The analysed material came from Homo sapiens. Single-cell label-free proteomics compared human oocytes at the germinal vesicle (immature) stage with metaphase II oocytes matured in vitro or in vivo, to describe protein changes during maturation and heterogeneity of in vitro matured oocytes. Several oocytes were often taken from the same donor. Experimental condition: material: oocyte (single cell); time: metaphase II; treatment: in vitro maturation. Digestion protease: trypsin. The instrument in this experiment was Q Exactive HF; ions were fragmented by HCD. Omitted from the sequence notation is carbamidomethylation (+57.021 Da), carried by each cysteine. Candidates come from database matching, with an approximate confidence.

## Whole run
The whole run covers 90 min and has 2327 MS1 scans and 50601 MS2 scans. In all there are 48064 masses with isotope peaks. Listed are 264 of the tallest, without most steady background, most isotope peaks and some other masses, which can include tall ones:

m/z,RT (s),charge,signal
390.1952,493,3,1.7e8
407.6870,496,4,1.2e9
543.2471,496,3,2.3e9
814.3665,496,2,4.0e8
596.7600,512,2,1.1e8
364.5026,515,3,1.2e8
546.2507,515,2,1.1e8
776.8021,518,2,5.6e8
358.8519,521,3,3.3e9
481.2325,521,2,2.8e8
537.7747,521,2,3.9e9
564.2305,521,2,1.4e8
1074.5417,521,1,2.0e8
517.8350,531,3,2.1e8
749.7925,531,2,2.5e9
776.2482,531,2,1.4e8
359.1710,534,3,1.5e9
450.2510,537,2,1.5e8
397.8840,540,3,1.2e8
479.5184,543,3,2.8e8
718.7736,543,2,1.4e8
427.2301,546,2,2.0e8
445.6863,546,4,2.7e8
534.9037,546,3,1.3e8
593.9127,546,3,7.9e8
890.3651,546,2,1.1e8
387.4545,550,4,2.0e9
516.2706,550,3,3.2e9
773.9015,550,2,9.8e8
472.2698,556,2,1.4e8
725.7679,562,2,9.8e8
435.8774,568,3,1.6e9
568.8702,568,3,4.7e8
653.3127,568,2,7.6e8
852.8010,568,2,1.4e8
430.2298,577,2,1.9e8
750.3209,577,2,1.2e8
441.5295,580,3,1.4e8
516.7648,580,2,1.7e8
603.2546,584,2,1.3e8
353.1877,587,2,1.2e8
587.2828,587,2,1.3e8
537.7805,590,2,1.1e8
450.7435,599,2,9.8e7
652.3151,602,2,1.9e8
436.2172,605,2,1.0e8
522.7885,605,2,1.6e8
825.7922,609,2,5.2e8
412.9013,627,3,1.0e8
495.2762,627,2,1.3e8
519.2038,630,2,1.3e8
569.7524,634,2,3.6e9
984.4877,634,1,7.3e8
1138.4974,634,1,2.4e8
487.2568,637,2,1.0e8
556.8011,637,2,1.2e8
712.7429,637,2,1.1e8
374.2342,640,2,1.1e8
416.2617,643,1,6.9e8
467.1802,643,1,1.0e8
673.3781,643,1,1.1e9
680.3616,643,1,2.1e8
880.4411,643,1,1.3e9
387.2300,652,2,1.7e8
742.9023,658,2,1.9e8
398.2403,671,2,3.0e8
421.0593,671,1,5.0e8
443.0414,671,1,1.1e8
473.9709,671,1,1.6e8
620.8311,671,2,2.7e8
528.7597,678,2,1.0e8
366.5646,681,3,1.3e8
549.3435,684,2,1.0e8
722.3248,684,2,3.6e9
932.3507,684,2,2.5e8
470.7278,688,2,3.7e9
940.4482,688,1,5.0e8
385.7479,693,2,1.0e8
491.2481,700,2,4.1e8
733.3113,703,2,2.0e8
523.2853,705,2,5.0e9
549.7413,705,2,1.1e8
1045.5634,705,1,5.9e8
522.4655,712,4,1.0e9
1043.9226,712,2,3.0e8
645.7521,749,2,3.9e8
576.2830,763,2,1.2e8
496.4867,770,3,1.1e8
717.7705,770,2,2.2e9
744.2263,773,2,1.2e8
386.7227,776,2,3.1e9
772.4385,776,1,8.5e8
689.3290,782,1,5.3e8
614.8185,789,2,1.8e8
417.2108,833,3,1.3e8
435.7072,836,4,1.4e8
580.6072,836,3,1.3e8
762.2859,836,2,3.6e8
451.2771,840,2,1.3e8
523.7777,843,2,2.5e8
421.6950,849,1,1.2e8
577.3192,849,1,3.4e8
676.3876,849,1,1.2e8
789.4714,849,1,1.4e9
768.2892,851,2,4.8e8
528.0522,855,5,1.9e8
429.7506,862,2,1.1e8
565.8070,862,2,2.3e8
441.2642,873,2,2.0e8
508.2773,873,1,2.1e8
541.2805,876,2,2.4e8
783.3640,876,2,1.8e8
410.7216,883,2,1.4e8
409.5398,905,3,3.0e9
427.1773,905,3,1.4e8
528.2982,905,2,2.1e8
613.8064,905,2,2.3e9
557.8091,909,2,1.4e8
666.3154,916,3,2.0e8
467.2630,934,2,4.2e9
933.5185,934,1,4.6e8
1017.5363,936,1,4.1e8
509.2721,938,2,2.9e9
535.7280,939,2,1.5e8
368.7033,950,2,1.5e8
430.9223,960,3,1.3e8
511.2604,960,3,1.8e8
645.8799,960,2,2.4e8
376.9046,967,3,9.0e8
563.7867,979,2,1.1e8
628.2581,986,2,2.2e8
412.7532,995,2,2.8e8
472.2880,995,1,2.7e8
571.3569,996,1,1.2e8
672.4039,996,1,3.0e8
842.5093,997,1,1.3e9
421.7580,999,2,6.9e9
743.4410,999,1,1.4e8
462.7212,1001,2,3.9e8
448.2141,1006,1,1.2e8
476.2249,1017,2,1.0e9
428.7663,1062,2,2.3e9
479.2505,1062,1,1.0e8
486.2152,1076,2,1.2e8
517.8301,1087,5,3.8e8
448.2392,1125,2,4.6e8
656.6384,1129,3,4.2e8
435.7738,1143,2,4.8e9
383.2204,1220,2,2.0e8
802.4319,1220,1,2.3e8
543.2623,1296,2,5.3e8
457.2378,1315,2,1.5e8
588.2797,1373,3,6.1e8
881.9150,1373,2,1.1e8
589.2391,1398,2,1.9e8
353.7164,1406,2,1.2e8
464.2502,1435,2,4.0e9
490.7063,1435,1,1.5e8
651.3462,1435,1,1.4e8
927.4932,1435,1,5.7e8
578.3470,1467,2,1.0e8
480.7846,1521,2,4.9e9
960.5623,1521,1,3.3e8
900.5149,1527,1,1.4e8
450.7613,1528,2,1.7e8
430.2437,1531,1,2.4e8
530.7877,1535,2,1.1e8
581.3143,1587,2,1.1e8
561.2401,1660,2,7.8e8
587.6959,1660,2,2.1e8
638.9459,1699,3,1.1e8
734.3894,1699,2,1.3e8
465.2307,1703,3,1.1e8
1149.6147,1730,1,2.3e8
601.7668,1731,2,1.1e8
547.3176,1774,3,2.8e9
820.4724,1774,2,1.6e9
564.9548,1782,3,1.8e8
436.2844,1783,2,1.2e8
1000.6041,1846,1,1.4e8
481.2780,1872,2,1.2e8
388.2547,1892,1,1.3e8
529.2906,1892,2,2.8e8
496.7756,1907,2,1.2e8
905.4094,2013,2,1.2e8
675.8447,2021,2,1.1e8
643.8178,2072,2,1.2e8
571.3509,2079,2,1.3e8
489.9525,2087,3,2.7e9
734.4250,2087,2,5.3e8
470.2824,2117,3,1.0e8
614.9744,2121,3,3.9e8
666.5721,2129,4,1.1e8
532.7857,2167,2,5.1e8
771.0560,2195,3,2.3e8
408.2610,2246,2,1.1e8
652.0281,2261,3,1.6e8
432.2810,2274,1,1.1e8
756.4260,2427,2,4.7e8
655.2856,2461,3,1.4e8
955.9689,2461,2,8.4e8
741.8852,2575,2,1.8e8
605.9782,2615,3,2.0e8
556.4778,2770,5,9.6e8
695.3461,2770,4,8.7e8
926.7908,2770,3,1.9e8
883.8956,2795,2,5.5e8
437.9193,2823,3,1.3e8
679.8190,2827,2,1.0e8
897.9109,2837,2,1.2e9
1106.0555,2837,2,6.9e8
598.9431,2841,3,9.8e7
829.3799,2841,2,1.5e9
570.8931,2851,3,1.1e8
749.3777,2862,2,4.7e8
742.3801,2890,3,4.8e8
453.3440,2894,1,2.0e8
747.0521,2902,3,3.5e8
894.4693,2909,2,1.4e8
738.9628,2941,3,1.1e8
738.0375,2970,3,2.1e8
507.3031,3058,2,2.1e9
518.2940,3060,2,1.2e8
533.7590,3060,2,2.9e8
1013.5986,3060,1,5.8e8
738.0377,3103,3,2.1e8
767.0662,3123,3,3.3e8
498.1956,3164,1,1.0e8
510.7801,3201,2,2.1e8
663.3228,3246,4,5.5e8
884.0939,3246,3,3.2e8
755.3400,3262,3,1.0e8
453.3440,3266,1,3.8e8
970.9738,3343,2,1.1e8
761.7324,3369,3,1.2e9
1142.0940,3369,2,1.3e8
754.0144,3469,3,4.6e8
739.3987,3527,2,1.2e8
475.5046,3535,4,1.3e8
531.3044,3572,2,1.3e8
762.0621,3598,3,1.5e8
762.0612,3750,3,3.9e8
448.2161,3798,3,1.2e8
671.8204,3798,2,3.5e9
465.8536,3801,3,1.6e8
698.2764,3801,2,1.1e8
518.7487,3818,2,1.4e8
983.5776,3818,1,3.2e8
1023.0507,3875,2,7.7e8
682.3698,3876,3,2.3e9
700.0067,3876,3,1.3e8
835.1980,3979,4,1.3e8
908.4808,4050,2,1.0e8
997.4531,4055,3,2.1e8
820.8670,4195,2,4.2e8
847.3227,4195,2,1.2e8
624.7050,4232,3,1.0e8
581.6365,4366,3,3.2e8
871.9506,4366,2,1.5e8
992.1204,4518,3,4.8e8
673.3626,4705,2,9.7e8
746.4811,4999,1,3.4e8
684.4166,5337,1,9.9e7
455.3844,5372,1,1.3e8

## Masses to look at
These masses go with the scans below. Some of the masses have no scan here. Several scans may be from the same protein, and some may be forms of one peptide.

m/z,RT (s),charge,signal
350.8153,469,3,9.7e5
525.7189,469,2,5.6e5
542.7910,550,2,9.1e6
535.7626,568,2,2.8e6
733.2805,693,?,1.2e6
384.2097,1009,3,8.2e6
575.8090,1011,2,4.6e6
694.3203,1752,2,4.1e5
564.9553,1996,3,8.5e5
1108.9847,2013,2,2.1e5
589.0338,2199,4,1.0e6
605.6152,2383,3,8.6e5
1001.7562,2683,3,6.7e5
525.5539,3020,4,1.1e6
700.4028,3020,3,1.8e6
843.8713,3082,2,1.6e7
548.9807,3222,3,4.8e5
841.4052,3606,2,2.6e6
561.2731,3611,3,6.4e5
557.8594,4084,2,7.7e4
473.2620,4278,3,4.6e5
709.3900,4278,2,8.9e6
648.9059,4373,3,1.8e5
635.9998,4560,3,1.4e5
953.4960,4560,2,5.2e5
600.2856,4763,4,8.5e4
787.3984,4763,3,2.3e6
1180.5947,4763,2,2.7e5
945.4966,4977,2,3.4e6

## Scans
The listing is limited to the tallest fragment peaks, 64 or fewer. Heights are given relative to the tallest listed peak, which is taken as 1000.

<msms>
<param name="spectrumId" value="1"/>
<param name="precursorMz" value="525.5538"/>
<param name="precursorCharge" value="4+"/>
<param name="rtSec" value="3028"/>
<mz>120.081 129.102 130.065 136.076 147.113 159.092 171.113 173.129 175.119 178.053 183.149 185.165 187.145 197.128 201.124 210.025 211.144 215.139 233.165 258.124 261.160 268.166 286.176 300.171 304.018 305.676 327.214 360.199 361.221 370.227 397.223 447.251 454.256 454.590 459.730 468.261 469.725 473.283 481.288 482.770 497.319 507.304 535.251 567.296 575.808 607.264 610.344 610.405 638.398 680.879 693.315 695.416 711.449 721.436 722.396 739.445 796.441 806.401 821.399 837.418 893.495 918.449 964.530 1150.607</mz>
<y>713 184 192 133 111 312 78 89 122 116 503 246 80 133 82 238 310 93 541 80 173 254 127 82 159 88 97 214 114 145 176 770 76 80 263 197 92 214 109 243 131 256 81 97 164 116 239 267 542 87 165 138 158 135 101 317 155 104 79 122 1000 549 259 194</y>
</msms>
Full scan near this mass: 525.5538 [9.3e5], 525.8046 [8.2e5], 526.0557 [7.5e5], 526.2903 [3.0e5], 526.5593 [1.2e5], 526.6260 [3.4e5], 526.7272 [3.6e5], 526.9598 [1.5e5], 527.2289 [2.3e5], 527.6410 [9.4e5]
Matches:
1. RGLPTITPLWAPSVHIGQR: 0.99
Protein: Astacin-like metalloendopeptidase (ASTL, Q6HA08)
Peak annotations:
m/z 159.09: Imm-W
m/z 171.11: GL internal
m/z 175.12: y_1
m/z 183.15: LP-CO internal
m/z 187.15: TI-CO internal
m/z 197.13: TI-H2O internal
m/z 211.14: LP internal
m/z 215.14: TI internal
m/z 258.12: WA internal
m/z 268.17: GLP internal
m/z 300.17: LW internal
m/z 305.68: y_5++
m/z 327.21: b_3
m/z 360.20: y_3
m/z 361.22: b_7-H2O++
m/z 370.23: b_7++
m/z 397.22: PLW internal
m/z 447.25: y_8++
m/z 454.26: y_12+++
m/z 454.59: y_12+++ 13C
m/z 468.26: PLWA internal
m/z 473.28: y_4
m/z 482.77: y_9++
m/z 507.30: b_5-H2O
m/z 567.30: y_10-NH3++
m/z 575.81: y_10++
m/z 610.34: y_5
m/z 610.41: a_6
m/z 638.40: b_6
m/z 680.88: y_12++
m/z 711.45: a_7
m/z 721.44: b_7-H2O
m/z 722.40: y_13-H2O++
m/z 739.45: b_7
m/z 796.44: y_7
m/z 893.50: y_8
m/z 964.53: y_9
m/z 1150.61: y_10

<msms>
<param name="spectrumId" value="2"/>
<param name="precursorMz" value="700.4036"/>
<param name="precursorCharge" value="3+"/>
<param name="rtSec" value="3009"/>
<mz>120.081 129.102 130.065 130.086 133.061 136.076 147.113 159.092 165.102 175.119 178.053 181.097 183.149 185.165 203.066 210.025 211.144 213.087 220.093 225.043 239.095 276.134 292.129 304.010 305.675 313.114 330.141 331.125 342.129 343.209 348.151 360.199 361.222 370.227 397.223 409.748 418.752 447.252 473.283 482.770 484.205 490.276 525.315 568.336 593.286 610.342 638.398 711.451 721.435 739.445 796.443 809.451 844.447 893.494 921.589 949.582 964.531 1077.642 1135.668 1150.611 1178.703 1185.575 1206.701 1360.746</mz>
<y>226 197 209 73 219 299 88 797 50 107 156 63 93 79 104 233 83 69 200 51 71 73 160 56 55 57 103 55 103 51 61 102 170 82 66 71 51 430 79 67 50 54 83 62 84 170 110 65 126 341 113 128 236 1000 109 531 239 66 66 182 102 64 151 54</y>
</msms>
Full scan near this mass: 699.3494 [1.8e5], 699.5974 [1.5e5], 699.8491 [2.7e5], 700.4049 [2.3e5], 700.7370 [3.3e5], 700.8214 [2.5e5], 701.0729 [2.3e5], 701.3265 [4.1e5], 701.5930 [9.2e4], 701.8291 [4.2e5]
Same neutral mass as scan 1, at another charge and at about the same time. Recurring here: that scan's y_5, y_5++, y_7, y_8, y_8++, y_9, y_9++ and y_10.
Matches:
1. RGLPTITPLWAPSVHIGQR: 0.99
Protein: Astacin-like metalloendopeptidase (ASTL, Q6HA08)
Peak annotations:
m/z 159.09: Imm-W
m/z 175.12: y_1
m/z 183.15: LP-CO internal
m/z 211.14: LP internal
m/z 305.68: y_5++
m/z 360.20: y_3
m/z 361.22: b_7-H2O++
m/z 370.23: b_7++
m/z 397.22: PLW internal
m/z 409.75: b_8-H2O++
m/z 418.75: b_8++
m/z 447.25: y_8++
m/z 473.28: y_4
m/z 482.77: y_9++
m/z 525.32: b_5
m/z 568.34: b_10++
m/z 610.34: y_5
m/z 638.40: b_6
m/z 711.45: a_7
m/z 721.44: b_7-H2O
m/z 739.45: b_7
m/z 796.44: y_7
m/z 893.49: y_8
m/z 921.59: a_9
m/z 949.58: b_9
m/z 964.53: y_9
m/z 1135.67: b_10
m/z 1150.61: y_10
m/z 1178.70: a_11
m/z 1206.70: b_11
m/z 1360.75: y_12
Another precursor seems to contribute: DTPDEPWAFPAR/2 at m/z 701.33, with y_3 343.21, y_4 490.28, y_7 844.45, y_10 1185.58

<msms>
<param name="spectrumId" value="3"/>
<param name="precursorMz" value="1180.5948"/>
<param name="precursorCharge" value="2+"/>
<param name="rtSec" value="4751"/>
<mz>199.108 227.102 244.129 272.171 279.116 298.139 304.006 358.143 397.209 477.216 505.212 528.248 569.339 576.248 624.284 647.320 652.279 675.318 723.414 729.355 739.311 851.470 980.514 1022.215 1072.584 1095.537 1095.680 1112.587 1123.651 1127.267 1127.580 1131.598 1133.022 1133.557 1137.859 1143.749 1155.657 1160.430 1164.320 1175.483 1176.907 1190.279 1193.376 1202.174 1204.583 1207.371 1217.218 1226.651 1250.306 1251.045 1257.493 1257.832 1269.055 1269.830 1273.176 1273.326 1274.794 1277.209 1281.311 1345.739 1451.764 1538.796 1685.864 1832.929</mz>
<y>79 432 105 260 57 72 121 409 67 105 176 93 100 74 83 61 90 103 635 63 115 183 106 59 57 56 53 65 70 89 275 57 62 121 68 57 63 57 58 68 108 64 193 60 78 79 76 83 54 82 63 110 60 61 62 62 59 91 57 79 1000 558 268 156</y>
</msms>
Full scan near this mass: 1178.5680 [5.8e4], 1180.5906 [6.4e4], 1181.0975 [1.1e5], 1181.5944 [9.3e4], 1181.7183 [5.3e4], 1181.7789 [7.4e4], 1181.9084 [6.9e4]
Matches:
1. VAPEMFFSPQVFEQPGPSIPR: 0.99
Protein: Actin-like protein 8 (ACTL8, Q9H568)
Peak annotations:
m/z 199.11: PE-CO internal
m/z 227.10: PE internal
m/z 272.17: y_2
m/z 279.12: MF internal
m/z 298.14: APE internal
m/z 358.14: PEM internal
m/z 397.21: b_4
m/z 505.21: PEMF internal
m/z 528.25: b_5
m/z 569.34: y_5
m/z 647.32: a_6
m/z 652.28: PEMFF internal
m/z 675.32: b_6
m/z 723.41: y_7
m/z 729.36: PQVFEQ internal
m/z 739.31: PEMFFS internal
m/z 851.47: y_8
m/z 980.51: y_9
m/z 1095.54: y_19++
m/z 1127.58: y_10
m/z 1226.65: y_11
m/z 1451.76: y_13
m/z 1538.80: y_14
m/z 1685.86: y_15
m/z 1832.93: y_16

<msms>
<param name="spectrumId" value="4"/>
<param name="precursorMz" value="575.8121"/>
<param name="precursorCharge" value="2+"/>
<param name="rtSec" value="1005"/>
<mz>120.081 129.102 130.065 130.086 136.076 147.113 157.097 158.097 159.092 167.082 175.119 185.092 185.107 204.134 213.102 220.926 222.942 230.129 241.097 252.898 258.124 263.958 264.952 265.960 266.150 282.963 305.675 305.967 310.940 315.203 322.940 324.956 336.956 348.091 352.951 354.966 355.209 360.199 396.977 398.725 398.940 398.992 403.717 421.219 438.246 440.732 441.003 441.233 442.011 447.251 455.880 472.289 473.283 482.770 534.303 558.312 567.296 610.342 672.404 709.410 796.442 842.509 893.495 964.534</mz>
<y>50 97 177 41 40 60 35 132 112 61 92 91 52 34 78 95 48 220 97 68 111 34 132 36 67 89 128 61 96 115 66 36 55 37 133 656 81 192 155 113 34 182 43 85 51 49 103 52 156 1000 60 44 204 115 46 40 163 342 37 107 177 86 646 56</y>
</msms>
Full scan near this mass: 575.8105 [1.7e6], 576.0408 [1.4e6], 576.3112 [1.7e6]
Relative to scan 1, the neutral mass is about 948.58 Da lighter. Shared peaks include scan 1's y_4, y_5, y_5++, y_7, y_8, y_8++, y_9 and y_9++.
Matches:
1. WAPSVHIGQR: 0.99
Protein: Astacin-like metalloendopeptidase (ASTL, Q6HA08)
Peak annotations:
m/z 157.10: PS-CO internal
m/z 159.09: Imm-W
m/z 167.08: PS-H2O internal
m/z 175.12: y_1
m/z 185.09: PS internal
m/z 230.13: a_2
m/z 258.12: b_2
m/z 305.68: y_5++
m/z 355.21: y_6++
m/z 360.20: y_3
m/z 398.73: y_7++
m/z 421.22: PSVH internal
m/z 438.25: y_8-H2O++
m/z 447.25: y_8++
m/z 473.28: y_4
m/z 482.77: y_9++
m/z 534.30: PSVHI internal
m/z 567.30: p-NH3++
m/z 610.34: y_5
m/z 709.41: y_6
m/z 796.44: y_7
m/z 893.50: y_8
m/z 964.53: y_9

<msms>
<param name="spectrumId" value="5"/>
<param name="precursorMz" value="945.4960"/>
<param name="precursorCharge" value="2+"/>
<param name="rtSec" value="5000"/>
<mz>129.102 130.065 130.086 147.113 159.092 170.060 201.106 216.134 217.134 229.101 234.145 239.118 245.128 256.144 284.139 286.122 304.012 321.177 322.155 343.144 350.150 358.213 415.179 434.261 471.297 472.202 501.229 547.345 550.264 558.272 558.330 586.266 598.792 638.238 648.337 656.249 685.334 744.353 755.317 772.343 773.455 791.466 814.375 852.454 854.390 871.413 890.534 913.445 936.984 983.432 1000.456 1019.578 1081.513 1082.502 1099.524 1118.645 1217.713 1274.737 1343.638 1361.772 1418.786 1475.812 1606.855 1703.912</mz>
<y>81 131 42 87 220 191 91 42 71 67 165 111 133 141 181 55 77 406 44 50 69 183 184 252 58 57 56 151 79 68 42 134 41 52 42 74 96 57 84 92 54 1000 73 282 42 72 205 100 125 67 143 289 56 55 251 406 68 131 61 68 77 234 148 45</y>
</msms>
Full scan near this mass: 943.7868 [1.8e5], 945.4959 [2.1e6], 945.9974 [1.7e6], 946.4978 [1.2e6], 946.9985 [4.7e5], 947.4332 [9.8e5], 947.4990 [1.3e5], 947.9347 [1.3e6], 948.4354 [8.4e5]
Matches:
1. WPMGGSGVVEVPFLLSSK: 0.99
Protein: Astacin-like metalloendopeptidase (ASTL, Q6HA08)
Peak annotations:
m/z 129.10: y_1-H2O
m/z 130.09: y_1-NH3
m/z 147.11: y_1
m/z 159.09: Imm-W
m/z 201.11: PM-CO internal
m/z 216.13: y_2-H2O
m/z 217.13: PF-CO internal
m/z 229.10: PM internal
m/z 234.15: y_2
m/z 245.13: PF internal
m/z 256.14: a_2
m/z 284.14: b_2
m/z 286.12: PMG internal
m/z 321.18: y_3
m/z 343.14: PMGG internal
m/z 358.21: PFL internal
m/z 415.18: b_3
m/z 434.26: y_4
m/z 471.30: PFLL internal
m/z 472.20: b_4
m/z 547.35: y_5
m/z 558.33: PFLLS internal
m/z 744.35: a_8
m/z 772.34: b_8
m/z 773.46: y_7-H2O
m/z 791.47: y_7
m/z 852.45: y_17++
m/z 871.41: b_9
m/z 890.53: y_8
m/z 936.98: p-NH3++
m/z 1000.46: b_10
m/z 1019.58: y_9
m/z 1081.51: b_11-H2O
m/z 1099.52: b_11
m/z 1118.65: y_10
m/z 1217.71: y_11
m/z 1274.74: y_12
m/z 1343.64: b_13
m/z 1361.77: y_13
m/z 1418.79: y_14
m/z 1475.81: y_15
m/z 1606.86: y_16
m/z 1703.91: y_17

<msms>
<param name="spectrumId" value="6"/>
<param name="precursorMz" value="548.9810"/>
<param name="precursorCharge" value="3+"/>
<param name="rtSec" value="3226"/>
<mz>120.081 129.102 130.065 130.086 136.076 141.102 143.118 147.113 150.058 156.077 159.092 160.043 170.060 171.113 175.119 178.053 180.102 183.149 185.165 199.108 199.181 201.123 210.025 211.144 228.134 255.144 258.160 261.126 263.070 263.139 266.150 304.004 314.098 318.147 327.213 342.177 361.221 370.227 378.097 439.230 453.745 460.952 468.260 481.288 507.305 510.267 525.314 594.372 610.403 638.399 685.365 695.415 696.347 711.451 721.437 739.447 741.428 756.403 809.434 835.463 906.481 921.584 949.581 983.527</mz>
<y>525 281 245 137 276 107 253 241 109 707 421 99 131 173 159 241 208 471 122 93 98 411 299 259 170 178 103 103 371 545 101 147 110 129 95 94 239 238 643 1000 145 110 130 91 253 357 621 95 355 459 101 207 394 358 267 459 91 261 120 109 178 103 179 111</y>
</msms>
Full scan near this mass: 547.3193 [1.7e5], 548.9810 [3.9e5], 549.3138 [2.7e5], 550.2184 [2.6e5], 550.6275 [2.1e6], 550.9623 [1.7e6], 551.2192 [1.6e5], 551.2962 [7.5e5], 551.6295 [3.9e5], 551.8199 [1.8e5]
Compared with scan 1, the neutral mass is about 454.26 Da lighter. Recurring here: scan 1's b_3, b_6, b_7 and b_7++. Moved by the same mass: scan 1's y_5 to 156.08 (y_1 here), y_7 to 342.18 (y_3 here), y_8 to 439.23 (y_4 here), y_9 to 510.27 (y_5 here), y_10 to 696.35 (y_6 here).
Matches:
1. RGLPTITPLWAPSVH: 0.99
Protein: Astacin-like metalloendopeptidase (ASTL, Q6HA08)
Peak annotations:
m/z 143.12: GL-CO internal
m/z 156.08: y_1
m/z 159.09: Imm-W
m/z 171.11: GL internal
m/z 183.15: LP-CO internal
m/z 199.11: PT internal
m/z 211.14: LP internal
m/z 255.14: y_2
m/z 327.21: b_3
m/z 342.18: y_3
m/z 361.22: b_7-H2O++
m/z 370.23: b_7++
m/z 439.23: y_4
m/z 453.75: y_8++
m/z 468.26: PLWA internal
m/z 507.31: b_5-H2O
m/z 510.27: y_5
m/z 525.31: b_5
m/z 610.40: a_6
m/z 638.40: b_6
m/z 696.35: y_6
m/z 711.45: a_7
m/z 721.44: b_7-H2O
m/z 739.45: b_7
m/z 809.43: y_7
m/z 906.48: y_8
m/z 921.58: a_9
m/z 949.58: b_9

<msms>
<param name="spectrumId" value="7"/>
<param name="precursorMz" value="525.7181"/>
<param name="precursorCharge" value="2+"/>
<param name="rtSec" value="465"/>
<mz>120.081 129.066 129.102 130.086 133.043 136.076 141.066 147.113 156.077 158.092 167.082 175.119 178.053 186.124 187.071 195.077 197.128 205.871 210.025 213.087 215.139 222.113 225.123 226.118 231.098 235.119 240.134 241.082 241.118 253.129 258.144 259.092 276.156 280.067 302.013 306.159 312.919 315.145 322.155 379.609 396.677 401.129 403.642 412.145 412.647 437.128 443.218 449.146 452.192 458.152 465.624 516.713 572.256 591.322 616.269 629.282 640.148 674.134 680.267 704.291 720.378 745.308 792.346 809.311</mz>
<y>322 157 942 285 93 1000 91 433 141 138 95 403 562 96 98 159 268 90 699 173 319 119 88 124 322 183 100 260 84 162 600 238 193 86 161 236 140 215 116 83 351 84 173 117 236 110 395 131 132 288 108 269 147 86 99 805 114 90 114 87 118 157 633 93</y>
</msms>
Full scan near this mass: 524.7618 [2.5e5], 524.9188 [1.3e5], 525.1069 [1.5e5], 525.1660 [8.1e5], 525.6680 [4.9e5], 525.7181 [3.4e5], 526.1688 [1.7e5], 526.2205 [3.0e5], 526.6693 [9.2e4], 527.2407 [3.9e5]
Matches:
1. EEYGEHMR: 0.99
Protein: Actin-like protein 8 (ACTL8, Q9H568)
Peak annotations:
m/z 136.08: Imm-Y
m/z 158.09: y_1-NH3
m/z 175.12: y_1
m/z 231.10: a_2
m/z 241.08: b_2-H2O
m/z 259.09: b_2
m/z 306.16: y_2
m/z 315.15: y_5++
m/z 396.68: y_6++
m/z 443.22: y_3
m/z 452.19: y_7-H2O++
m/z 516.71: p-H2O++
m/z 572.26: y_4
m/z 629.28: y_5
m/z 792.35: y_6

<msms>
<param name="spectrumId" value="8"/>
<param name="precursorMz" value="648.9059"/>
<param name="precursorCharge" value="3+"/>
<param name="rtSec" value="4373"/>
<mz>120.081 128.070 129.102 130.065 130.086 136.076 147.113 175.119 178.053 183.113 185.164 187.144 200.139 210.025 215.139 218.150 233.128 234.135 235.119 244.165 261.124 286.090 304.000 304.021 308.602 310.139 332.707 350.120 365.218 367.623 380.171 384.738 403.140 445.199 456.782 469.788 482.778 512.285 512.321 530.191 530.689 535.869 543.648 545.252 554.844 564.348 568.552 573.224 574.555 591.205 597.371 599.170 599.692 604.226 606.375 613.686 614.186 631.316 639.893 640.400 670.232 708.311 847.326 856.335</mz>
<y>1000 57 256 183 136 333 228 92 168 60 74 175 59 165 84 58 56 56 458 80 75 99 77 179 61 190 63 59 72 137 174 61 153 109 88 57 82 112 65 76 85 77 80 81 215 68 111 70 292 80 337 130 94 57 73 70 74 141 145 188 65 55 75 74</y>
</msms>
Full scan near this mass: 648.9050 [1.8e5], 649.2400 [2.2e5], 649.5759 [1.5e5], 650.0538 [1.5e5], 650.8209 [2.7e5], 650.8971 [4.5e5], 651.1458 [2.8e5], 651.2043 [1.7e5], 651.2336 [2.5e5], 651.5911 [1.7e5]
Matches: unassigned

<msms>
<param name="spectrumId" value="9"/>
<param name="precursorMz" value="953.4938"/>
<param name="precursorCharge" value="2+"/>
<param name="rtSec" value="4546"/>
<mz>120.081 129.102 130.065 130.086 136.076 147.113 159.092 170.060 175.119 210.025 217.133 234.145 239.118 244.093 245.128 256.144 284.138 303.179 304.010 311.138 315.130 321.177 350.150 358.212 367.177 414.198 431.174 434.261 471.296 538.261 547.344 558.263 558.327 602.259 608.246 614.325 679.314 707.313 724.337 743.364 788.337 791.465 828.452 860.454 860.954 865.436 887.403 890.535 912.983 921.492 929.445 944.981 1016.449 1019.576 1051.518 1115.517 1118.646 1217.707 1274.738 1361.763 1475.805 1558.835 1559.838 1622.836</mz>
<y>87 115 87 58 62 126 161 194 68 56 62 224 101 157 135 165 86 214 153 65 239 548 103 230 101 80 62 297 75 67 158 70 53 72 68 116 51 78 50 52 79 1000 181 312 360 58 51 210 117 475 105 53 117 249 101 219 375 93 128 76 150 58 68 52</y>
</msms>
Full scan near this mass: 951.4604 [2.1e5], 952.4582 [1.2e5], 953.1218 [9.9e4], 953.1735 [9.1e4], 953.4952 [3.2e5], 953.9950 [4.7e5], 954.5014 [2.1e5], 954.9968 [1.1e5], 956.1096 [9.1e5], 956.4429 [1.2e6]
Against scan 5, the neutral mass is about 16.00 Da heavier. Recurring here: that scan's y_7, y_8, y_9, y_10, y_11, y_12, y_13 and y_15. Shifted by that mass: scan 5's b_3 to 431.17, b_8 to 788.34, b_9 to 887.40, b_10 to 1016.45, b_11 to 1115.52.
Matches:
1. WPM[+15.9949]GGSGVVEVPFLLSSK: 0.99
Protein: Astacin-like metalloendopeptidase (ASTL, Q6HA08)
Peak annotations:
m/z 120.08: Imm-F
m/z 129.10: y_1-H2O
m/z 130.09: y_1-NH3
m/z 147.11: y_1
m/z 159.09: Imm-W
m/z 217.13: PF-CO internal
m/z 234.15: y_2
m/z 245.13: PF internal
m/z 256.14: a_2
m/z 284.14: b_2
m/z 321.18: y_3
m/z 358.21: PFL internal
m/z 367.18: b_3-CH4SO
m/z 431.17: b_3
m/z 434.26: y_4
m/z 471.30: PFLL internal
m/z 547.34: y_5
m/z 558.33: PFLLS internal
m/z 724.34: b_8-CH4SO
m/z 788.34: b_8
m/z 791.47: y_7
m/z 828.45: y_17-CH4SO++
m/z 860.45: y_17++
m/z 860.95: y_17++ 13C
m/z 887.40: b_9
m/z 890.54: y_8
m/z 921.49: p-CH4SO++
m/z 944.98: p-NH3++
m/z 1016.45: b_10
m/z 1019.58: y_9
m/z 1051.52: b_11-CH4SO
m/z 1115.52: b_11
m/z 1118.65: y_10
m/z 1217.71: y_11
m/z 1274.74: y_12
m/z 1361.76: y_13
m/z 1475.81: y_15
m/z 1622.84: y_16

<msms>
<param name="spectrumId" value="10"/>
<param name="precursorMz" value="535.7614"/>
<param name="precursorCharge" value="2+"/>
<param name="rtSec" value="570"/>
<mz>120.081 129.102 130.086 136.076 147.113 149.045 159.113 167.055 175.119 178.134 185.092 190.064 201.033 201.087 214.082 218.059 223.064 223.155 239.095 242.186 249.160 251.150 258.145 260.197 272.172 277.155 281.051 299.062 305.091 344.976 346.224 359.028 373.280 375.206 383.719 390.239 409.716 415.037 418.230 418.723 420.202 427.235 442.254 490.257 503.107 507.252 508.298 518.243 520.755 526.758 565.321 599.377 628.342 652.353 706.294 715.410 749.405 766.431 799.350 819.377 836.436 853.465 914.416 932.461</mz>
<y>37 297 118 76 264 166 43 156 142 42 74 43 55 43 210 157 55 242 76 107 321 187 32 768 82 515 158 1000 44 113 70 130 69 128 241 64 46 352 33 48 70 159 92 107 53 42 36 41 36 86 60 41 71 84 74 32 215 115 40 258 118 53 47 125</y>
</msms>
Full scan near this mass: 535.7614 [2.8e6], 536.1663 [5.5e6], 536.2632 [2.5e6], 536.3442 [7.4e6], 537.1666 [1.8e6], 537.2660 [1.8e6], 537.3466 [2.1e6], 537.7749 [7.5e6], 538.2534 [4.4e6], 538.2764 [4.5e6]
Matches:
1. GCSPSGPRPR: 0.99
Protein: Astacin-like metalloendopeptidase (ASTL, Q6HA08)
Peak annotations:
m/z 175.12: y_1
m/z 190.06: a_2
m/z 218.06: b_2
m/z 272.17: y_2
m/z 305.09: b_3
m/z 375.21: y_7-NH3++
m/z 383.72: y_7++
m/z 418.23: y_8-H2O++
m/z 418.72: y_8-NH3++
m/z 427.24: y_8++
m/z 507.25: y_9++
m/z 508.30: y_4-NH3
m/z 526.76: p-H2O++
m/z 565.32: y_5-NH3
m/z 652.35: y_6-NH3
m/z 749.41: y_7-NH3
m/z 766.43: y_7
m/z 799.35: b_8
m/z 836.44: y_8-NH3
m/z 853.47: y_8

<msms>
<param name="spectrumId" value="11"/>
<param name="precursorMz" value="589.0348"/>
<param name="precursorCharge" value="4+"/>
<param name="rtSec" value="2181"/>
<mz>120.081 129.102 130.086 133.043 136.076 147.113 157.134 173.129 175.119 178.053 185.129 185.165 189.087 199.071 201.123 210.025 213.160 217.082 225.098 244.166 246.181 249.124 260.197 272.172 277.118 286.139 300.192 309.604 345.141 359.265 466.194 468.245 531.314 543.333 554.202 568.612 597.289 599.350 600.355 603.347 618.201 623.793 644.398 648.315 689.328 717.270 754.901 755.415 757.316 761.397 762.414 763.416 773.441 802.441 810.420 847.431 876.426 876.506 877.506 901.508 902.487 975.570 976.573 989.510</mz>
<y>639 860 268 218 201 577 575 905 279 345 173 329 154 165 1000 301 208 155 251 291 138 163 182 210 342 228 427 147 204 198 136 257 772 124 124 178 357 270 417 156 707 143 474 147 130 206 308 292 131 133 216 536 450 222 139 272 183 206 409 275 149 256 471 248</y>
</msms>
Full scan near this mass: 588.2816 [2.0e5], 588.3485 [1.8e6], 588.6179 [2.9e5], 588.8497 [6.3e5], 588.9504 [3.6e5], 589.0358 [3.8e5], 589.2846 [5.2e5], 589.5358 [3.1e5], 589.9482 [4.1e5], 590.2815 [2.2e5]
Matches:
1. SHMM[+15.9949]DVQGSTQDSAIKDFVLK: 0.45
2. SHM[+15.9949]MDVQGSTQDSAIKDFVLK: 0.45
Same sequence; the site is what is uncertain.
Protein: Protein disulfide-isomerase A4 (PDIA4, P13667)
Peak annotations under the best match:
m/z 120.08: Imm-F
m/z 129.10: y_1-H2O
m/z 130.09: y_1-NH3
m/z 147.11: y_1
m/z 225.10: b_2
m/z 260.20: y_2
m/z 309.60: b_5++
m/z 359.27: y_3
m/z 554.20: b_5-CH4SO
m/z 603.35: y_5-H2O
m/z 618.20: b_5
m/z 717.27: b_6
m/z 754.90: y_14++
m/z 810.42: y_15-NH3++

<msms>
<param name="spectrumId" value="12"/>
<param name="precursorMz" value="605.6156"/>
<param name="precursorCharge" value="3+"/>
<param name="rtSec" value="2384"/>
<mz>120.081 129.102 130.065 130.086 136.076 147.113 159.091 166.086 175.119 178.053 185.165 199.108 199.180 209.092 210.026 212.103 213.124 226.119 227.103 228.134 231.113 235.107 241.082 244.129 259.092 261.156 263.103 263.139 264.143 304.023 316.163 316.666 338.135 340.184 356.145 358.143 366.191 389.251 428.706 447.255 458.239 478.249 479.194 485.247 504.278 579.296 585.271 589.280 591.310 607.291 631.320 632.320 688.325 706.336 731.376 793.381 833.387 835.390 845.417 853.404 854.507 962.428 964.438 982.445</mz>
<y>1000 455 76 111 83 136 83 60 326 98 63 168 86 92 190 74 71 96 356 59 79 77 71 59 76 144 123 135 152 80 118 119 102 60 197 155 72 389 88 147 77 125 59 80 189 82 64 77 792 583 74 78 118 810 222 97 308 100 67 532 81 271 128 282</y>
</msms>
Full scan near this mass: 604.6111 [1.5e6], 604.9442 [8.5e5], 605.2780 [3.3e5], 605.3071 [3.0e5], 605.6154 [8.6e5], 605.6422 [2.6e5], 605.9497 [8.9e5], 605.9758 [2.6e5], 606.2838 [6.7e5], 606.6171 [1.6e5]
Matches:
1. KFAMEPEEFDSDTLR: 0.99
Protein: Protein disulfide-isomerase A4 (PDIA4, P13667)
Peak annotations:
m/z 120.08: Imm-F
m/z 175.12: y_1
m/z 199.11: EP-CO internal
m/z 209.09: EP-H2O internal
m/z 227.10: EP internal
m/z 231.11: b_4-NH3++
m/z 235.11: FD-CO internal
m/z 241.08: EE-H2O internal
m/z 244.13: y_4-NH3++
m/z 259.09: EE internal
m/z 263.10: FD internal
m/z 338.14: EPE-H2O internal
m/z 356.15: EPE internal
m/z 358.14: MEP internal
m/z 389.25: y_3
m/z 478.25: b_4
m/z 479.19: FAME internal
m/z 504.28: y_4
m/z 579.30: a_5
m/z 589.28: b_5-H2O
m/z 591.31: y_5
m/z 607.29: b_5
m/z 688.33: y_6-H2O
m/z 706.34: y_6
m/z 833.39: b_7
m/z 835.39: y_7-H2O
m/z 853.40: y_7
m/z 962.43: b_8
m/z 964.44: y_8-H2O
m/z 982.45: y_8

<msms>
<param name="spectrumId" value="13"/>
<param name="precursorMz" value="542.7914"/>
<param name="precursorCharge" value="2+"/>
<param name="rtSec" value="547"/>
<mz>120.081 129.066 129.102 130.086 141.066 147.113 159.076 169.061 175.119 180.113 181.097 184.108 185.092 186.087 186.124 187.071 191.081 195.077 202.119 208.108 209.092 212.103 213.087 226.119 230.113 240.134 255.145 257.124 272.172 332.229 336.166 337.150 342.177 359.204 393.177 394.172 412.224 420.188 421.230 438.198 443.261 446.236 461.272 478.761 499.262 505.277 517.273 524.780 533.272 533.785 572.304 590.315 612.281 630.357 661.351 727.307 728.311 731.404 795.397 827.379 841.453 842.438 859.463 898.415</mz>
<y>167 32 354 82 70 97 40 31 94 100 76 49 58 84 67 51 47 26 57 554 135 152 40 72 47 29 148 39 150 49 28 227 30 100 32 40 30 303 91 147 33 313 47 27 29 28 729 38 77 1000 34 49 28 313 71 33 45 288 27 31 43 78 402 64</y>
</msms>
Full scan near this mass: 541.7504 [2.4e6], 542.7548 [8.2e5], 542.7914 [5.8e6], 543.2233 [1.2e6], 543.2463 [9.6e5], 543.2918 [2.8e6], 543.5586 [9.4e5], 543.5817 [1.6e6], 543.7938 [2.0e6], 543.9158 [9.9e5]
Matches:
1. QPQTLASSPR: 0.99
Protein: Astacin-like metalloendopeptidase (ASTL, Q6HA08)
Peak annotations:
m/z 141.07: AS-H2O internal
m/z 159.08: AS internal
m/z 175.12: y_1
m/z 185.09: SP internal
m/z 202.12: QT-CO internal
m/z 208.11: b_2-H2O
m/z 209.09: b_2-NH3
m/z 212.10: QT-H2O internal
m/z 226.12: b_2
m/z 230.11: QT internal
m/z 255.15: y_2-NH3
m/z 272.17: y_2
m/z 336.17: b_3-H2O
m/z 337.15: b_3-NH3
m/z 342.18: y_3-NH3
m/z 359.20: y_3
m/z 421.23: y_8-H2O++
m/z 438.20: b_4-NH3
m/z 446.24: y_4
m/z 478.76: y_9++
m/z 499.26: y_5-H2O
m/z 517.27: y_5
m/z 533.79: p-H2O++
m/z 630.36: y_6
m/z 731.40: y_7
m/z 795.40: b_8-H2O
m/z 841.45: y_8-H2O
m/z 842.44: y_8-NH3
m/z 859.46: y_8
Another precursor seems to contribute: ADDKETCFAEEGKK/3 at m/z 543.25, with y_1 147.11, b_2 187.07, y_3 332.23, y_4 461.27, y_5 590.32, y_6 661.35

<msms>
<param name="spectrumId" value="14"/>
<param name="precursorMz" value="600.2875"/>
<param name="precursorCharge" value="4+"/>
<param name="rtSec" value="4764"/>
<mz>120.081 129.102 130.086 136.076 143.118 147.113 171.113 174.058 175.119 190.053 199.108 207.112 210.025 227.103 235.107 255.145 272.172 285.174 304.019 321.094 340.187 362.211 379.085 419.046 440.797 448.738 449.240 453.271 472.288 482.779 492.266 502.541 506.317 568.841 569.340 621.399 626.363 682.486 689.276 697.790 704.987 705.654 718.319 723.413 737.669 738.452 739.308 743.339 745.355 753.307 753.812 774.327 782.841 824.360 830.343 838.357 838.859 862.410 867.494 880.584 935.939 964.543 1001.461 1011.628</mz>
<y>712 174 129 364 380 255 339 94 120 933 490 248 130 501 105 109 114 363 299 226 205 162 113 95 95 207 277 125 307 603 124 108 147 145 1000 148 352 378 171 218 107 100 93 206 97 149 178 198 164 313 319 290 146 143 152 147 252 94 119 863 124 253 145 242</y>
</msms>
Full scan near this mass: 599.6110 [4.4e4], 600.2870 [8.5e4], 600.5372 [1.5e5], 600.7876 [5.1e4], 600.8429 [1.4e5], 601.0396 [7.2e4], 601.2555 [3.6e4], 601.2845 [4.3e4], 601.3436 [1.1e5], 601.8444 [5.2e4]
Compared with scan 3, this peptide measures about 37.95 Da heavier. The peaks in common include scan 3's y_2, y_5 and y_7.
Matches:
1. VAPEMFFSPQVFEQPGPSIPR plus a calcium ion in place of two protons (+37.947 Da), site not determined: 0.90
Protein: Actin-like protein 8 (ACTL8, Q9H568)
Peak annotations:
m/z 120.08: Imm-F
m/z 143.12: a_2
m/z 171.11: b_2
m/z 175.12: y_1
m/z 255.15: y_2-NH3
m/z 272.17: y_2
m/z 285.17: y_5++
m/z 362.21: y_7++
m/z 472.29: y_4
m/z 569.34: y_5
m/z 626.36: y_6
m/z 723.41: y_7
m/z 739.31: PEMFFS internal
m/z 745.36: y_13++
m/z 862.41: y_15++
m/z 935.94: y_16++
m/z 1001.46: y_17++

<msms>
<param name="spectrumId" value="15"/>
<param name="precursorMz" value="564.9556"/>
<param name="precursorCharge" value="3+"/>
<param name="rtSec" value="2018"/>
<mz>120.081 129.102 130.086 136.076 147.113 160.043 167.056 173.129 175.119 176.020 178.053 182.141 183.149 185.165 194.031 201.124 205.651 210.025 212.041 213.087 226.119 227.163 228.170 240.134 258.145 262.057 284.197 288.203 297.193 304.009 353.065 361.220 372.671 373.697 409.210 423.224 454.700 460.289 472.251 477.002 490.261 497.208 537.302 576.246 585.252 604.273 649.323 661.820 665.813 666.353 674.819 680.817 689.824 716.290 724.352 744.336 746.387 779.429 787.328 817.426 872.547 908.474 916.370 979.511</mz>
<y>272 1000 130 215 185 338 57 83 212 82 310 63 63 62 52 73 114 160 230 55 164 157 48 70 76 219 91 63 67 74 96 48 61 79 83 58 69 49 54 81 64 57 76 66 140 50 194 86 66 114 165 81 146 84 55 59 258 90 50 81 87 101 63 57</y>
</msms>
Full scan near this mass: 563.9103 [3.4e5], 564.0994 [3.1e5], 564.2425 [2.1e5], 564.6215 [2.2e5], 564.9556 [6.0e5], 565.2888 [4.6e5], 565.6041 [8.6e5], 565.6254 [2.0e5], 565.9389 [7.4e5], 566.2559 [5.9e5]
Matches:
1. SGGM[+15.9949]QVVSLAPTCLQK selected as M+1: 0.90
Protein: Astacin-like metalloendopeptidase (ASTL, Q6HA08)
Peak annotations:
m/z 129.10: y_1-H2O
m/z 130.09: y_1-NH3
m/z 147.11: y_1
m/z 258.15: y_2-NH3
m/z 373.70: y_6++
m/z 576.25: b_6
m/z 744.34: b_8-H2O
m/z 746.39: y_6
m/z 817.43: y_7

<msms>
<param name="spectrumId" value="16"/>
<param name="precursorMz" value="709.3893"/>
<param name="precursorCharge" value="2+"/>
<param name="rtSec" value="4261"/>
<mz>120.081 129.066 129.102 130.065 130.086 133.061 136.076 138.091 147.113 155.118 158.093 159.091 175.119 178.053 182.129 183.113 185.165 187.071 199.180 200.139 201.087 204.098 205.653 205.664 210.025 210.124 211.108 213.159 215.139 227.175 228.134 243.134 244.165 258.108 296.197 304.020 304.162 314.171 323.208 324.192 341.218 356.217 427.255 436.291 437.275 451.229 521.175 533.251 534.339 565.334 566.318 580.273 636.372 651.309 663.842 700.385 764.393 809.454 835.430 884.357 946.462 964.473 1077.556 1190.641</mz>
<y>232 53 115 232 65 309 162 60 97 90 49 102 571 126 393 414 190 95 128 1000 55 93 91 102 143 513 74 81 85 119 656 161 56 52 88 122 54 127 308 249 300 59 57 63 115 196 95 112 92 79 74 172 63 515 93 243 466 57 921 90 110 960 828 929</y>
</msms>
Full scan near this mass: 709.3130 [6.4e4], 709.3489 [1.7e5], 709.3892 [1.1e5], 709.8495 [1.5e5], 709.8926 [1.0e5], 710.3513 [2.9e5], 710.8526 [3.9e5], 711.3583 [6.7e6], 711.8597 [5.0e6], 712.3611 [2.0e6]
Matches:
1. QVILEALAEFER: 0.99
Protein: Astacin-like metalloendopeptidase (ASTL, Q6HA08)
Peak annotations:
m/z 120.08: Imm-F
m/z 158.09: y_1-NH3
m/z 175.12: y_1
m/z 185.17: VI-CO internal
m/z 199.18: IL-CO internal
m/z 200.14: a_2
m/z 201.09: EA internal
m/z 210.12: b_2-H2O
m/z 211.11: b_2-NH3
m/z 213.16: VI internal
m/z 215.14: LE-CO internal
m/z 227.18: IL internal
m/z 228.13: b_2
m/z 243.13: LE internal
m/z 304.16: y_2
m/z 314.17: LEA internal
m/z 323.21: b_3-H2O
m/z 324.19: b_3-NH3
m/z 341.22: b_3
m/z 356.22: ILE internal
m/z 427.26: ILEA internal
m/z 436.29: b_4-H2O
m/z 437.28: b_4-NH3
m/z 451.23: y_3
m/z 565.33: b_5-H2O
m/z 566.32: b_5-NH3
m/z 580.27: y_4
m/z 636.37: b_6-H2O
m/z 651.31: y_5
m/z 700.39: p-H2O++
m/z 764.39: y_6
m/z 835.43: y_7
m/z 946.46: y_8-H2O
m/z 964.47: y_8
m/z 1077.56: y_9
m/z 1190.64: y_10

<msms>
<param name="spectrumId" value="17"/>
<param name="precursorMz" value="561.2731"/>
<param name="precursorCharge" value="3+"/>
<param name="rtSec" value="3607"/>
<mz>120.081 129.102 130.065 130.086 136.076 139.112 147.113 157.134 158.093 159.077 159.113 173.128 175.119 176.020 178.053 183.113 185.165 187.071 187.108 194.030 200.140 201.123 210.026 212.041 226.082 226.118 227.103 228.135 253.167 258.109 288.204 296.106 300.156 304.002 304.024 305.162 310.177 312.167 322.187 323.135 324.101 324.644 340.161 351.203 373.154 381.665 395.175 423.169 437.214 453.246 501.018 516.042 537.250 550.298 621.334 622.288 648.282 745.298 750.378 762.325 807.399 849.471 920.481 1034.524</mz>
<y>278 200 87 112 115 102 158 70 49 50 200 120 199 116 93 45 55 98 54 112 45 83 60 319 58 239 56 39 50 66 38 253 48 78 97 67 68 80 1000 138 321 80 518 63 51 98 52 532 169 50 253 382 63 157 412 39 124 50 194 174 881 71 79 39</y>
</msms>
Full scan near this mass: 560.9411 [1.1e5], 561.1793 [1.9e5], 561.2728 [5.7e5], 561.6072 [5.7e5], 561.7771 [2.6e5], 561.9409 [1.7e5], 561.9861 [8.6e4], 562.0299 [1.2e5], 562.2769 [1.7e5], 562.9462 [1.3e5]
Matches:
1. CYVPQNLGEALDFR: 0.99
Protein: Actin-like protein 8 (ACTL8, Q9H568)
Peak annotations:
m/z 120.08: Imm-F
m/z 136.08: Imm-Y
m/z 158.09: y_1-NH3
m/z 159.08: GE-CO internal
m/z 175.12: y_1
m/z 187.07: GE internal
m/z 200.14: NL-CO internal
m/z 226.12: PQ internal
m/z 228.14: NL internal
m/z 258.11: GEA internal
m/z 296.11: a_2
m/z 300.16: LGE internal
m/z 305.16: y_2-NH3
m/z 322.19: y_2
m/z 324.10: b_2
m/z 340.16: PQN internal
m/z 395.18: a_3
m/z 423.17: b_3
m/z 437.21: y_3
m/z 453.25: PQNL internal
m/z 550.30: y_4
m/z 621.33: y_5
m/z 648.28: b_5
m/z 745.30: b_6-NH3
m/z 750.38: y_6
m/z 762.33: b_6
m/z 807.40: y_7
m/z 920.48: y_8
m/z 1034.52: y_9

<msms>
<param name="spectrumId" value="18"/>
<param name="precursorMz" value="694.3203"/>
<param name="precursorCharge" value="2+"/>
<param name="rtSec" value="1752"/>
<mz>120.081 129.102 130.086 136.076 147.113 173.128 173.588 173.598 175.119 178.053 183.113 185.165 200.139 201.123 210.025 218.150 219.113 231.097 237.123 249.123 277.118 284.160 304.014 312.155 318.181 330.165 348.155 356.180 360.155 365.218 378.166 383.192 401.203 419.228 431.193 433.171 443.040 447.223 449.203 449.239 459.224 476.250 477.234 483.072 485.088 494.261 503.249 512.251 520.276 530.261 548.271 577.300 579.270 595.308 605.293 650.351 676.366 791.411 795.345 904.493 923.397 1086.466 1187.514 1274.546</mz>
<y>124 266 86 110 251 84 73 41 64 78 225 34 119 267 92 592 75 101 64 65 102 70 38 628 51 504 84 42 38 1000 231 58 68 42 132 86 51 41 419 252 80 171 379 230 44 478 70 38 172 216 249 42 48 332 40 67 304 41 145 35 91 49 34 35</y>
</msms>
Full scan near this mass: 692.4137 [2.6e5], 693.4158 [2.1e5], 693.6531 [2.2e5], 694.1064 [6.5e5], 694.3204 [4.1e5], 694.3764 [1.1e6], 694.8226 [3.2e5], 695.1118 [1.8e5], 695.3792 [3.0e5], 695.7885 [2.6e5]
Matches:
1. LSTYQSEWMSR: 0.90
Protein: Actin-like protein 8 (ACTL8, Q9H568)
Peak annotations:
m/z 136.08: Imm-Y
m/z 173.13: a_2
m/z 175.12: y_1
m/z 183.11: b_2-H2O
m/z 201.12: b_2
m/z 284.16: b_3-H2O
m/z 447.22: b_4-H2O
m/z 579.27: y_4
m/z 795.35: y_6
m/z 923.40: y_7
m/z 1086.47: y_8
m/z 1187.51: y_9
m/z 1274.55: y_10

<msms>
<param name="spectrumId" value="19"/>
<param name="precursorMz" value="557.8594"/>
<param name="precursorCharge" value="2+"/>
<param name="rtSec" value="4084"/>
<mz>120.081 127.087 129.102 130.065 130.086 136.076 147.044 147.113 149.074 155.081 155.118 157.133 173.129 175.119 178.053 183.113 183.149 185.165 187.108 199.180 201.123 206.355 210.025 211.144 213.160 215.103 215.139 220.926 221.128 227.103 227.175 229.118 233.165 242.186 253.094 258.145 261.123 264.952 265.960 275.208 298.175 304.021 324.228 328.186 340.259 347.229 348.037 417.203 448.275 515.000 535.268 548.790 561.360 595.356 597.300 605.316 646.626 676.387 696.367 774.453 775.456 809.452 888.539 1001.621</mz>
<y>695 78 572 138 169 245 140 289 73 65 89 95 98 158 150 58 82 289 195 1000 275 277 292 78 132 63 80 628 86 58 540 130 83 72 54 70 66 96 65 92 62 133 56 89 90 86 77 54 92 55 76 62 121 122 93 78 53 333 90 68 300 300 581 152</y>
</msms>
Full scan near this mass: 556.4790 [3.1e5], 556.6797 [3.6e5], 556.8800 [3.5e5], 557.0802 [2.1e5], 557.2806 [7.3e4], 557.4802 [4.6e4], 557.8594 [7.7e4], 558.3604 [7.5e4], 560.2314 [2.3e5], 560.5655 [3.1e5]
Matches:
1. LLLVDLTSLK: 0.99
Protein: Proto-oncogene serine/threonine-protein kinase mos (MOS, P00540)
Peak annotations:
m/z 129.10: y_1-H2O
m/z 130.09: y_1-NH3
m/z 147.11: y_1
m/z 199.18: a_2
m/z 227.18: b_2
m/z 242.19: y_2-H2O
m/z 328.19: LVD internal
m/z 340.26: b_3
m/z 347.23: y_3
m/z 448.28: y_4
m/z 561.36: y_5
m/z 676.39: y_6
m/z 775.46: y_7
m/z 888.54: y_8
m/z 1001.62: y_9

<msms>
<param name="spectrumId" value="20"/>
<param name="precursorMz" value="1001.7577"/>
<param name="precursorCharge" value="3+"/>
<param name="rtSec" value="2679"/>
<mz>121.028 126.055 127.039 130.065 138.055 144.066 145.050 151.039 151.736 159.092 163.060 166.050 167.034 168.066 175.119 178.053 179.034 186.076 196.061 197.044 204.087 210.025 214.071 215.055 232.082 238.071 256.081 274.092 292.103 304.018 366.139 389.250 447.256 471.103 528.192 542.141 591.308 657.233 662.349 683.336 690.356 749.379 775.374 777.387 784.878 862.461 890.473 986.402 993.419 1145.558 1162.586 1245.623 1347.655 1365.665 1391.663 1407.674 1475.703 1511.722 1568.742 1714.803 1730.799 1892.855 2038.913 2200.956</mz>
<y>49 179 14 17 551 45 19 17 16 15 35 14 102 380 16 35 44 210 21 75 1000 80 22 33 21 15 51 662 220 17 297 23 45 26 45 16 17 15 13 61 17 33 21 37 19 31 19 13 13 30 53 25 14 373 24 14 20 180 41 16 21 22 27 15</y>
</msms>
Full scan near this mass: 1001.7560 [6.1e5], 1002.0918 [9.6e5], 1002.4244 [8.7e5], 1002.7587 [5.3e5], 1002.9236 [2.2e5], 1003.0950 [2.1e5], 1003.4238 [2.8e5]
Matches:
1. WNLSASDITR carrying about 1841 Da of N-glycan of unsettled composition: 0.90
Protein: Astacin-like metalloendopeptidase (ASTL, Q6HA08)
Peak annotations:
m/z 138.06: ox HexNAc fragment
m/z 144.07: ox HexNAc fragment
m/z 159.09: Imm-W
m/z 168.07: ox HexNAc-2H2O
m/z 175.12: y_1
m/z 186.08: ox HexNAc-H2O
m/z 204.09: ox HexNAc
m/z 274.09: ox NeuAc-H2O
m/z 292.10: ox NeuAc
m/z 366.14: ox HexHexNAc
m/z 389.25: y_3
m/z 528.19: ox Hex2HexNAc
m/z 591.31: y_5
m/z 657.23: ox HexHexNAcNeuAc
m/z 662.35: y_6
m/z 683.34: Y1++
m/z 749.38: y_7
m/z 784.88: Y2++
m/z 862.46: y_8
m/z 1162.59: Y0
m/z 1365.67: Y1
m/z 1511.72: Y1+Fuc
m/z 1568.74: Y2
m/z 1714.80: Y2+Fuc
m/z 1730.80: Y3
m/z 1892.86: Y4

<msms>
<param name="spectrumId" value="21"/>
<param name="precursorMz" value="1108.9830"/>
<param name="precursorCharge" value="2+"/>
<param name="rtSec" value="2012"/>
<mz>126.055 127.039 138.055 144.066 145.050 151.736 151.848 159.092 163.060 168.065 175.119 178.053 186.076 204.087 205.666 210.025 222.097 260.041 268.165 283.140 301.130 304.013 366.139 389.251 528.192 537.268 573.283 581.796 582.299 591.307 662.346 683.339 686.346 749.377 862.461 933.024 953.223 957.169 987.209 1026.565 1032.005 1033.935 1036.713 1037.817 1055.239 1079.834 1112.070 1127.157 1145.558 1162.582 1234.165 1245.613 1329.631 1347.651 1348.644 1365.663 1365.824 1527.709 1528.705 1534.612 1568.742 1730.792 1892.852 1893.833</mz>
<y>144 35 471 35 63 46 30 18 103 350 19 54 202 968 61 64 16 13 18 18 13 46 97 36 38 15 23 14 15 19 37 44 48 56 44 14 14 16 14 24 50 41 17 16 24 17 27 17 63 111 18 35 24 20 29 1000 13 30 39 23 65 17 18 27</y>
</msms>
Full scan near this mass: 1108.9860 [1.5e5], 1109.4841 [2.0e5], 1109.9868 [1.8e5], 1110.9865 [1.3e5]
Matches:
1. WN[+1054.3700]LSASDITR: 0.90
Protein: Astacin-like metalloendopeptidase (ASTL, Q6HA08)
Peak annotations:
m/z 138.06: ox HexNAc fragment
m/z 144.07: ox HexNAc fragment
m/z 159.09: Imm-W
m/z 168.07: ox HexNAc-2H2O
m/z 175.12: y_1
m/z 186.08: ox HexNAc-H2O
m/z 204.09: ox HexNAc
m/z 301.13: b_2
m/z 366.14: ox HexHexNAc
m/z 389.25: y_3
m/z 528.19: ox Hex2HexNAc
m/z 581.80: Y0++
m/z 582.30: Y0++ 13C
m/z 591.31: y_5
m/z 662.35: y_6
m/z 683.34: Y1++
m/z 749.38: y_7
m/z 862.46: y_8
m/z 1162.58: Y0
m/z 1365.66: Y1
m/z 1568.74: Y2
m/z 1730.79: Y3
m/z 1892.85: Y4

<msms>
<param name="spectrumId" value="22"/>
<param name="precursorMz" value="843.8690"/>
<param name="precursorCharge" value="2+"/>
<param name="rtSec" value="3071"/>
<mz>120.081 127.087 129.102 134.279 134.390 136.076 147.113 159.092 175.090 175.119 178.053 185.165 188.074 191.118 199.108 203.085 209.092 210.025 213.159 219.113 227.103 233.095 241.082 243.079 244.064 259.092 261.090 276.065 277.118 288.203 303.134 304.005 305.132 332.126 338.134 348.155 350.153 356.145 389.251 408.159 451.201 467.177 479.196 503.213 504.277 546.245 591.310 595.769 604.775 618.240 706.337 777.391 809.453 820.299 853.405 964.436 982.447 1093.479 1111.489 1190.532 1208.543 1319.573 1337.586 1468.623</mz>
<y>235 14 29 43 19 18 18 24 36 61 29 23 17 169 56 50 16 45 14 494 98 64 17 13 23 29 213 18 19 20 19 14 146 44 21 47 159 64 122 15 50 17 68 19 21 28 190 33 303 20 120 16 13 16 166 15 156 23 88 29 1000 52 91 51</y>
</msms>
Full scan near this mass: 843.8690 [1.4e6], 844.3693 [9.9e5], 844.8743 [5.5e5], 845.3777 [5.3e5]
Relative to scan 12, this peptide measures about 128.10 Da lighter. The peaks in common include scan 12's y_1, y_3, y_4, y_5, y_6, y_7 and y_8. Shifted by that mass: that scan's b_4 to 350.15 (b_3 here), b_5 to 479.20 (b_4 here).
Matches:
1. FAMEPEEFDSDTLR: 0.99
Protein: Protein disulfide-isomerase A4 (PDIA4, P13667)
Peak annotations:
m/z 120.08: Imm-F
m/z 175.09: AM-CO internal
m/z 175.12: y_1
m/z 191.12: a_2
m/z 199.11: EP-CO internal
m/z 203.09: AM internal
m/z 209.09: EP-H2O internal
m/z 219.11: b_2
m/z 227.10: EP internal
m/z 233.10: ME-CO internal
m/z 241.08: EE-H2O internal
m/z 243.08: ME-H2O internal
m/z 259.09: EE internal
m/z 261.09: ME internal
m/z 277.12: EF internal
m/z 288.20: y_2
m/z 332.13: AME internal
m/z 338.13: EPE-H2O internal
m/z 350.15: b_3
m/z 356.15: EPE internal
m/z 389.25: y_3
m/z 451.20: a_4
m/z 479.20: b_4
m/z 503.21: PEEF internal
m/z 504.28: y_4
m/z 591.31: y_5
m/z 595.77: y_10-H2O++
m/z 604.78: y_10++
m/z 618.24: PEEFD internal
m/z 706.34: y_6
m/z 853.41: y_7
m/z 964.44: y_8-H2O
m/z 982.45: y_8
m/z 1093.48: y_9-H2O
m/z 1111.49: y_9
m/z 1190.53: y_10-H2O
m/z 1208.54: y_10
m/z 1319.57: y_11-H2O
m/z 1337.59: y_11
m/z 1468.62: y_12

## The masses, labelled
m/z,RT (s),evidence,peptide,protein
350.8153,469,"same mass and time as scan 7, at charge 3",EEYGEHMR,ACTL8
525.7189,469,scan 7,EEYGEHMR,ACTL8
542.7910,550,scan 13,QPQTLASSPR,ASTL
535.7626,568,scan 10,GCSPSGPRPR,ASTL
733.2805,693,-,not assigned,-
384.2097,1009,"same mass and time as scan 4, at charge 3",WAPSVHIGQR,ASTL
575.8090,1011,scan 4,WAPSVHIGQR,ASTL
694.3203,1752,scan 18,LSTYQSEWMSR,ACTL8
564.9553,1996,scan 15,SGGM[+15.9949]QVVSLAPTCLQK selected as M+1,ASTL
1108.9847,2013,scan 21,WN[+1054.3700]LSASDITR,ASTL
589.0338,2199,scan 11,SHMM[+15.9949]DVQGSTQDSAIKDFVLK (site uncertain),PDIA4
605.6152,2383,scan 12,KFAMEPEEFDSDTLR,PDIA4
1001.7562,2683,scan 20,"WNLSASDITR, glycosylated (about 1841 Da of glycan, composition uncertain)",ASTL
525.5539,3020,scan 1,RGLPTITPLWAPSVHIGQR,ASTL
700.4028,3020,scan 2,RGLPTITPLWAPSVHIGQR,ASTL
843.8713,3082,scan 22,FAMEPEEFDSDTLR,PDIA4
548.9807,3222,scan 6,RGLPTITPLWAPSVH,ASTL
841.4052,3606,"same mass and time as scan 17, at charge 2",CYVPQNLGEALDFR,ACTL8
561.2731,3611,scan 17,CYVPQNLGEALDFR,ACTL8
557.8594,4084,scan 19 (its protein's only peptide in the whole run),LLLVDLTSLK,MOS (rests on one peptide)
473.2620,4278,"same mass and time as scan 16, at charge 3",QVILEALAEFER,ASTL
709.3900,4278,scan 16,QVILEALAEFER,ASTL
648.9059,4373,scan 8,not assigned,-
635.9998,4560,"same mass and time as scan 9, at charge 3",WPM[+15.9949]GGSGVVEVPFLLSSK,ASTL
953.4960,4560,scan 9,WPM[+15.9949]GGSGVVEVPFLLSSK,ASTL
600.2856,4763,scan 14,"VAPEMFFSPQVFEQPGPSIPR and a calcium ion in place of two protons (+37.947 Da), position not fixed by the fragments",ACTL8
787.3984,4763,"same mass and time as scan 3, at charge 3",VAPEMFFSPQVFEQPGPSIPR,ACTL8
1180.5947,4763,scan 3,VAPEMFFSPQVFEQPGPSIPR,ACTL8
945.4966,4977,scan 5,WPMGGSGVVEVPFLLSSK,ASTL

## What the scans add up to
- Scans 1, 2, 4, 5, 6, 9, 10, 13, 15, 16, 20 and 21: 9 peptides of Astacin-like metalloendopeptidase (ASTL, Q6HA08). These scans cover residues 94-111, 118-129, 160-175, 246-274, 280-289 and 362-371 of its 431 residues.
- Scans 3, 7, 14, 17 and 18: 4 peptides of Actin-like protein 8 (ACTL8, Q9H568). These scans cover residues 212-225, 254-274 and 347-365 of its 366 residues.
- Scans 11, 12 and 22: 3 peptides of Protein disulfide-isomerase A4 (PDIA4, P13667). These scans cover residues 371-391 and 485-499 of its 645 residues.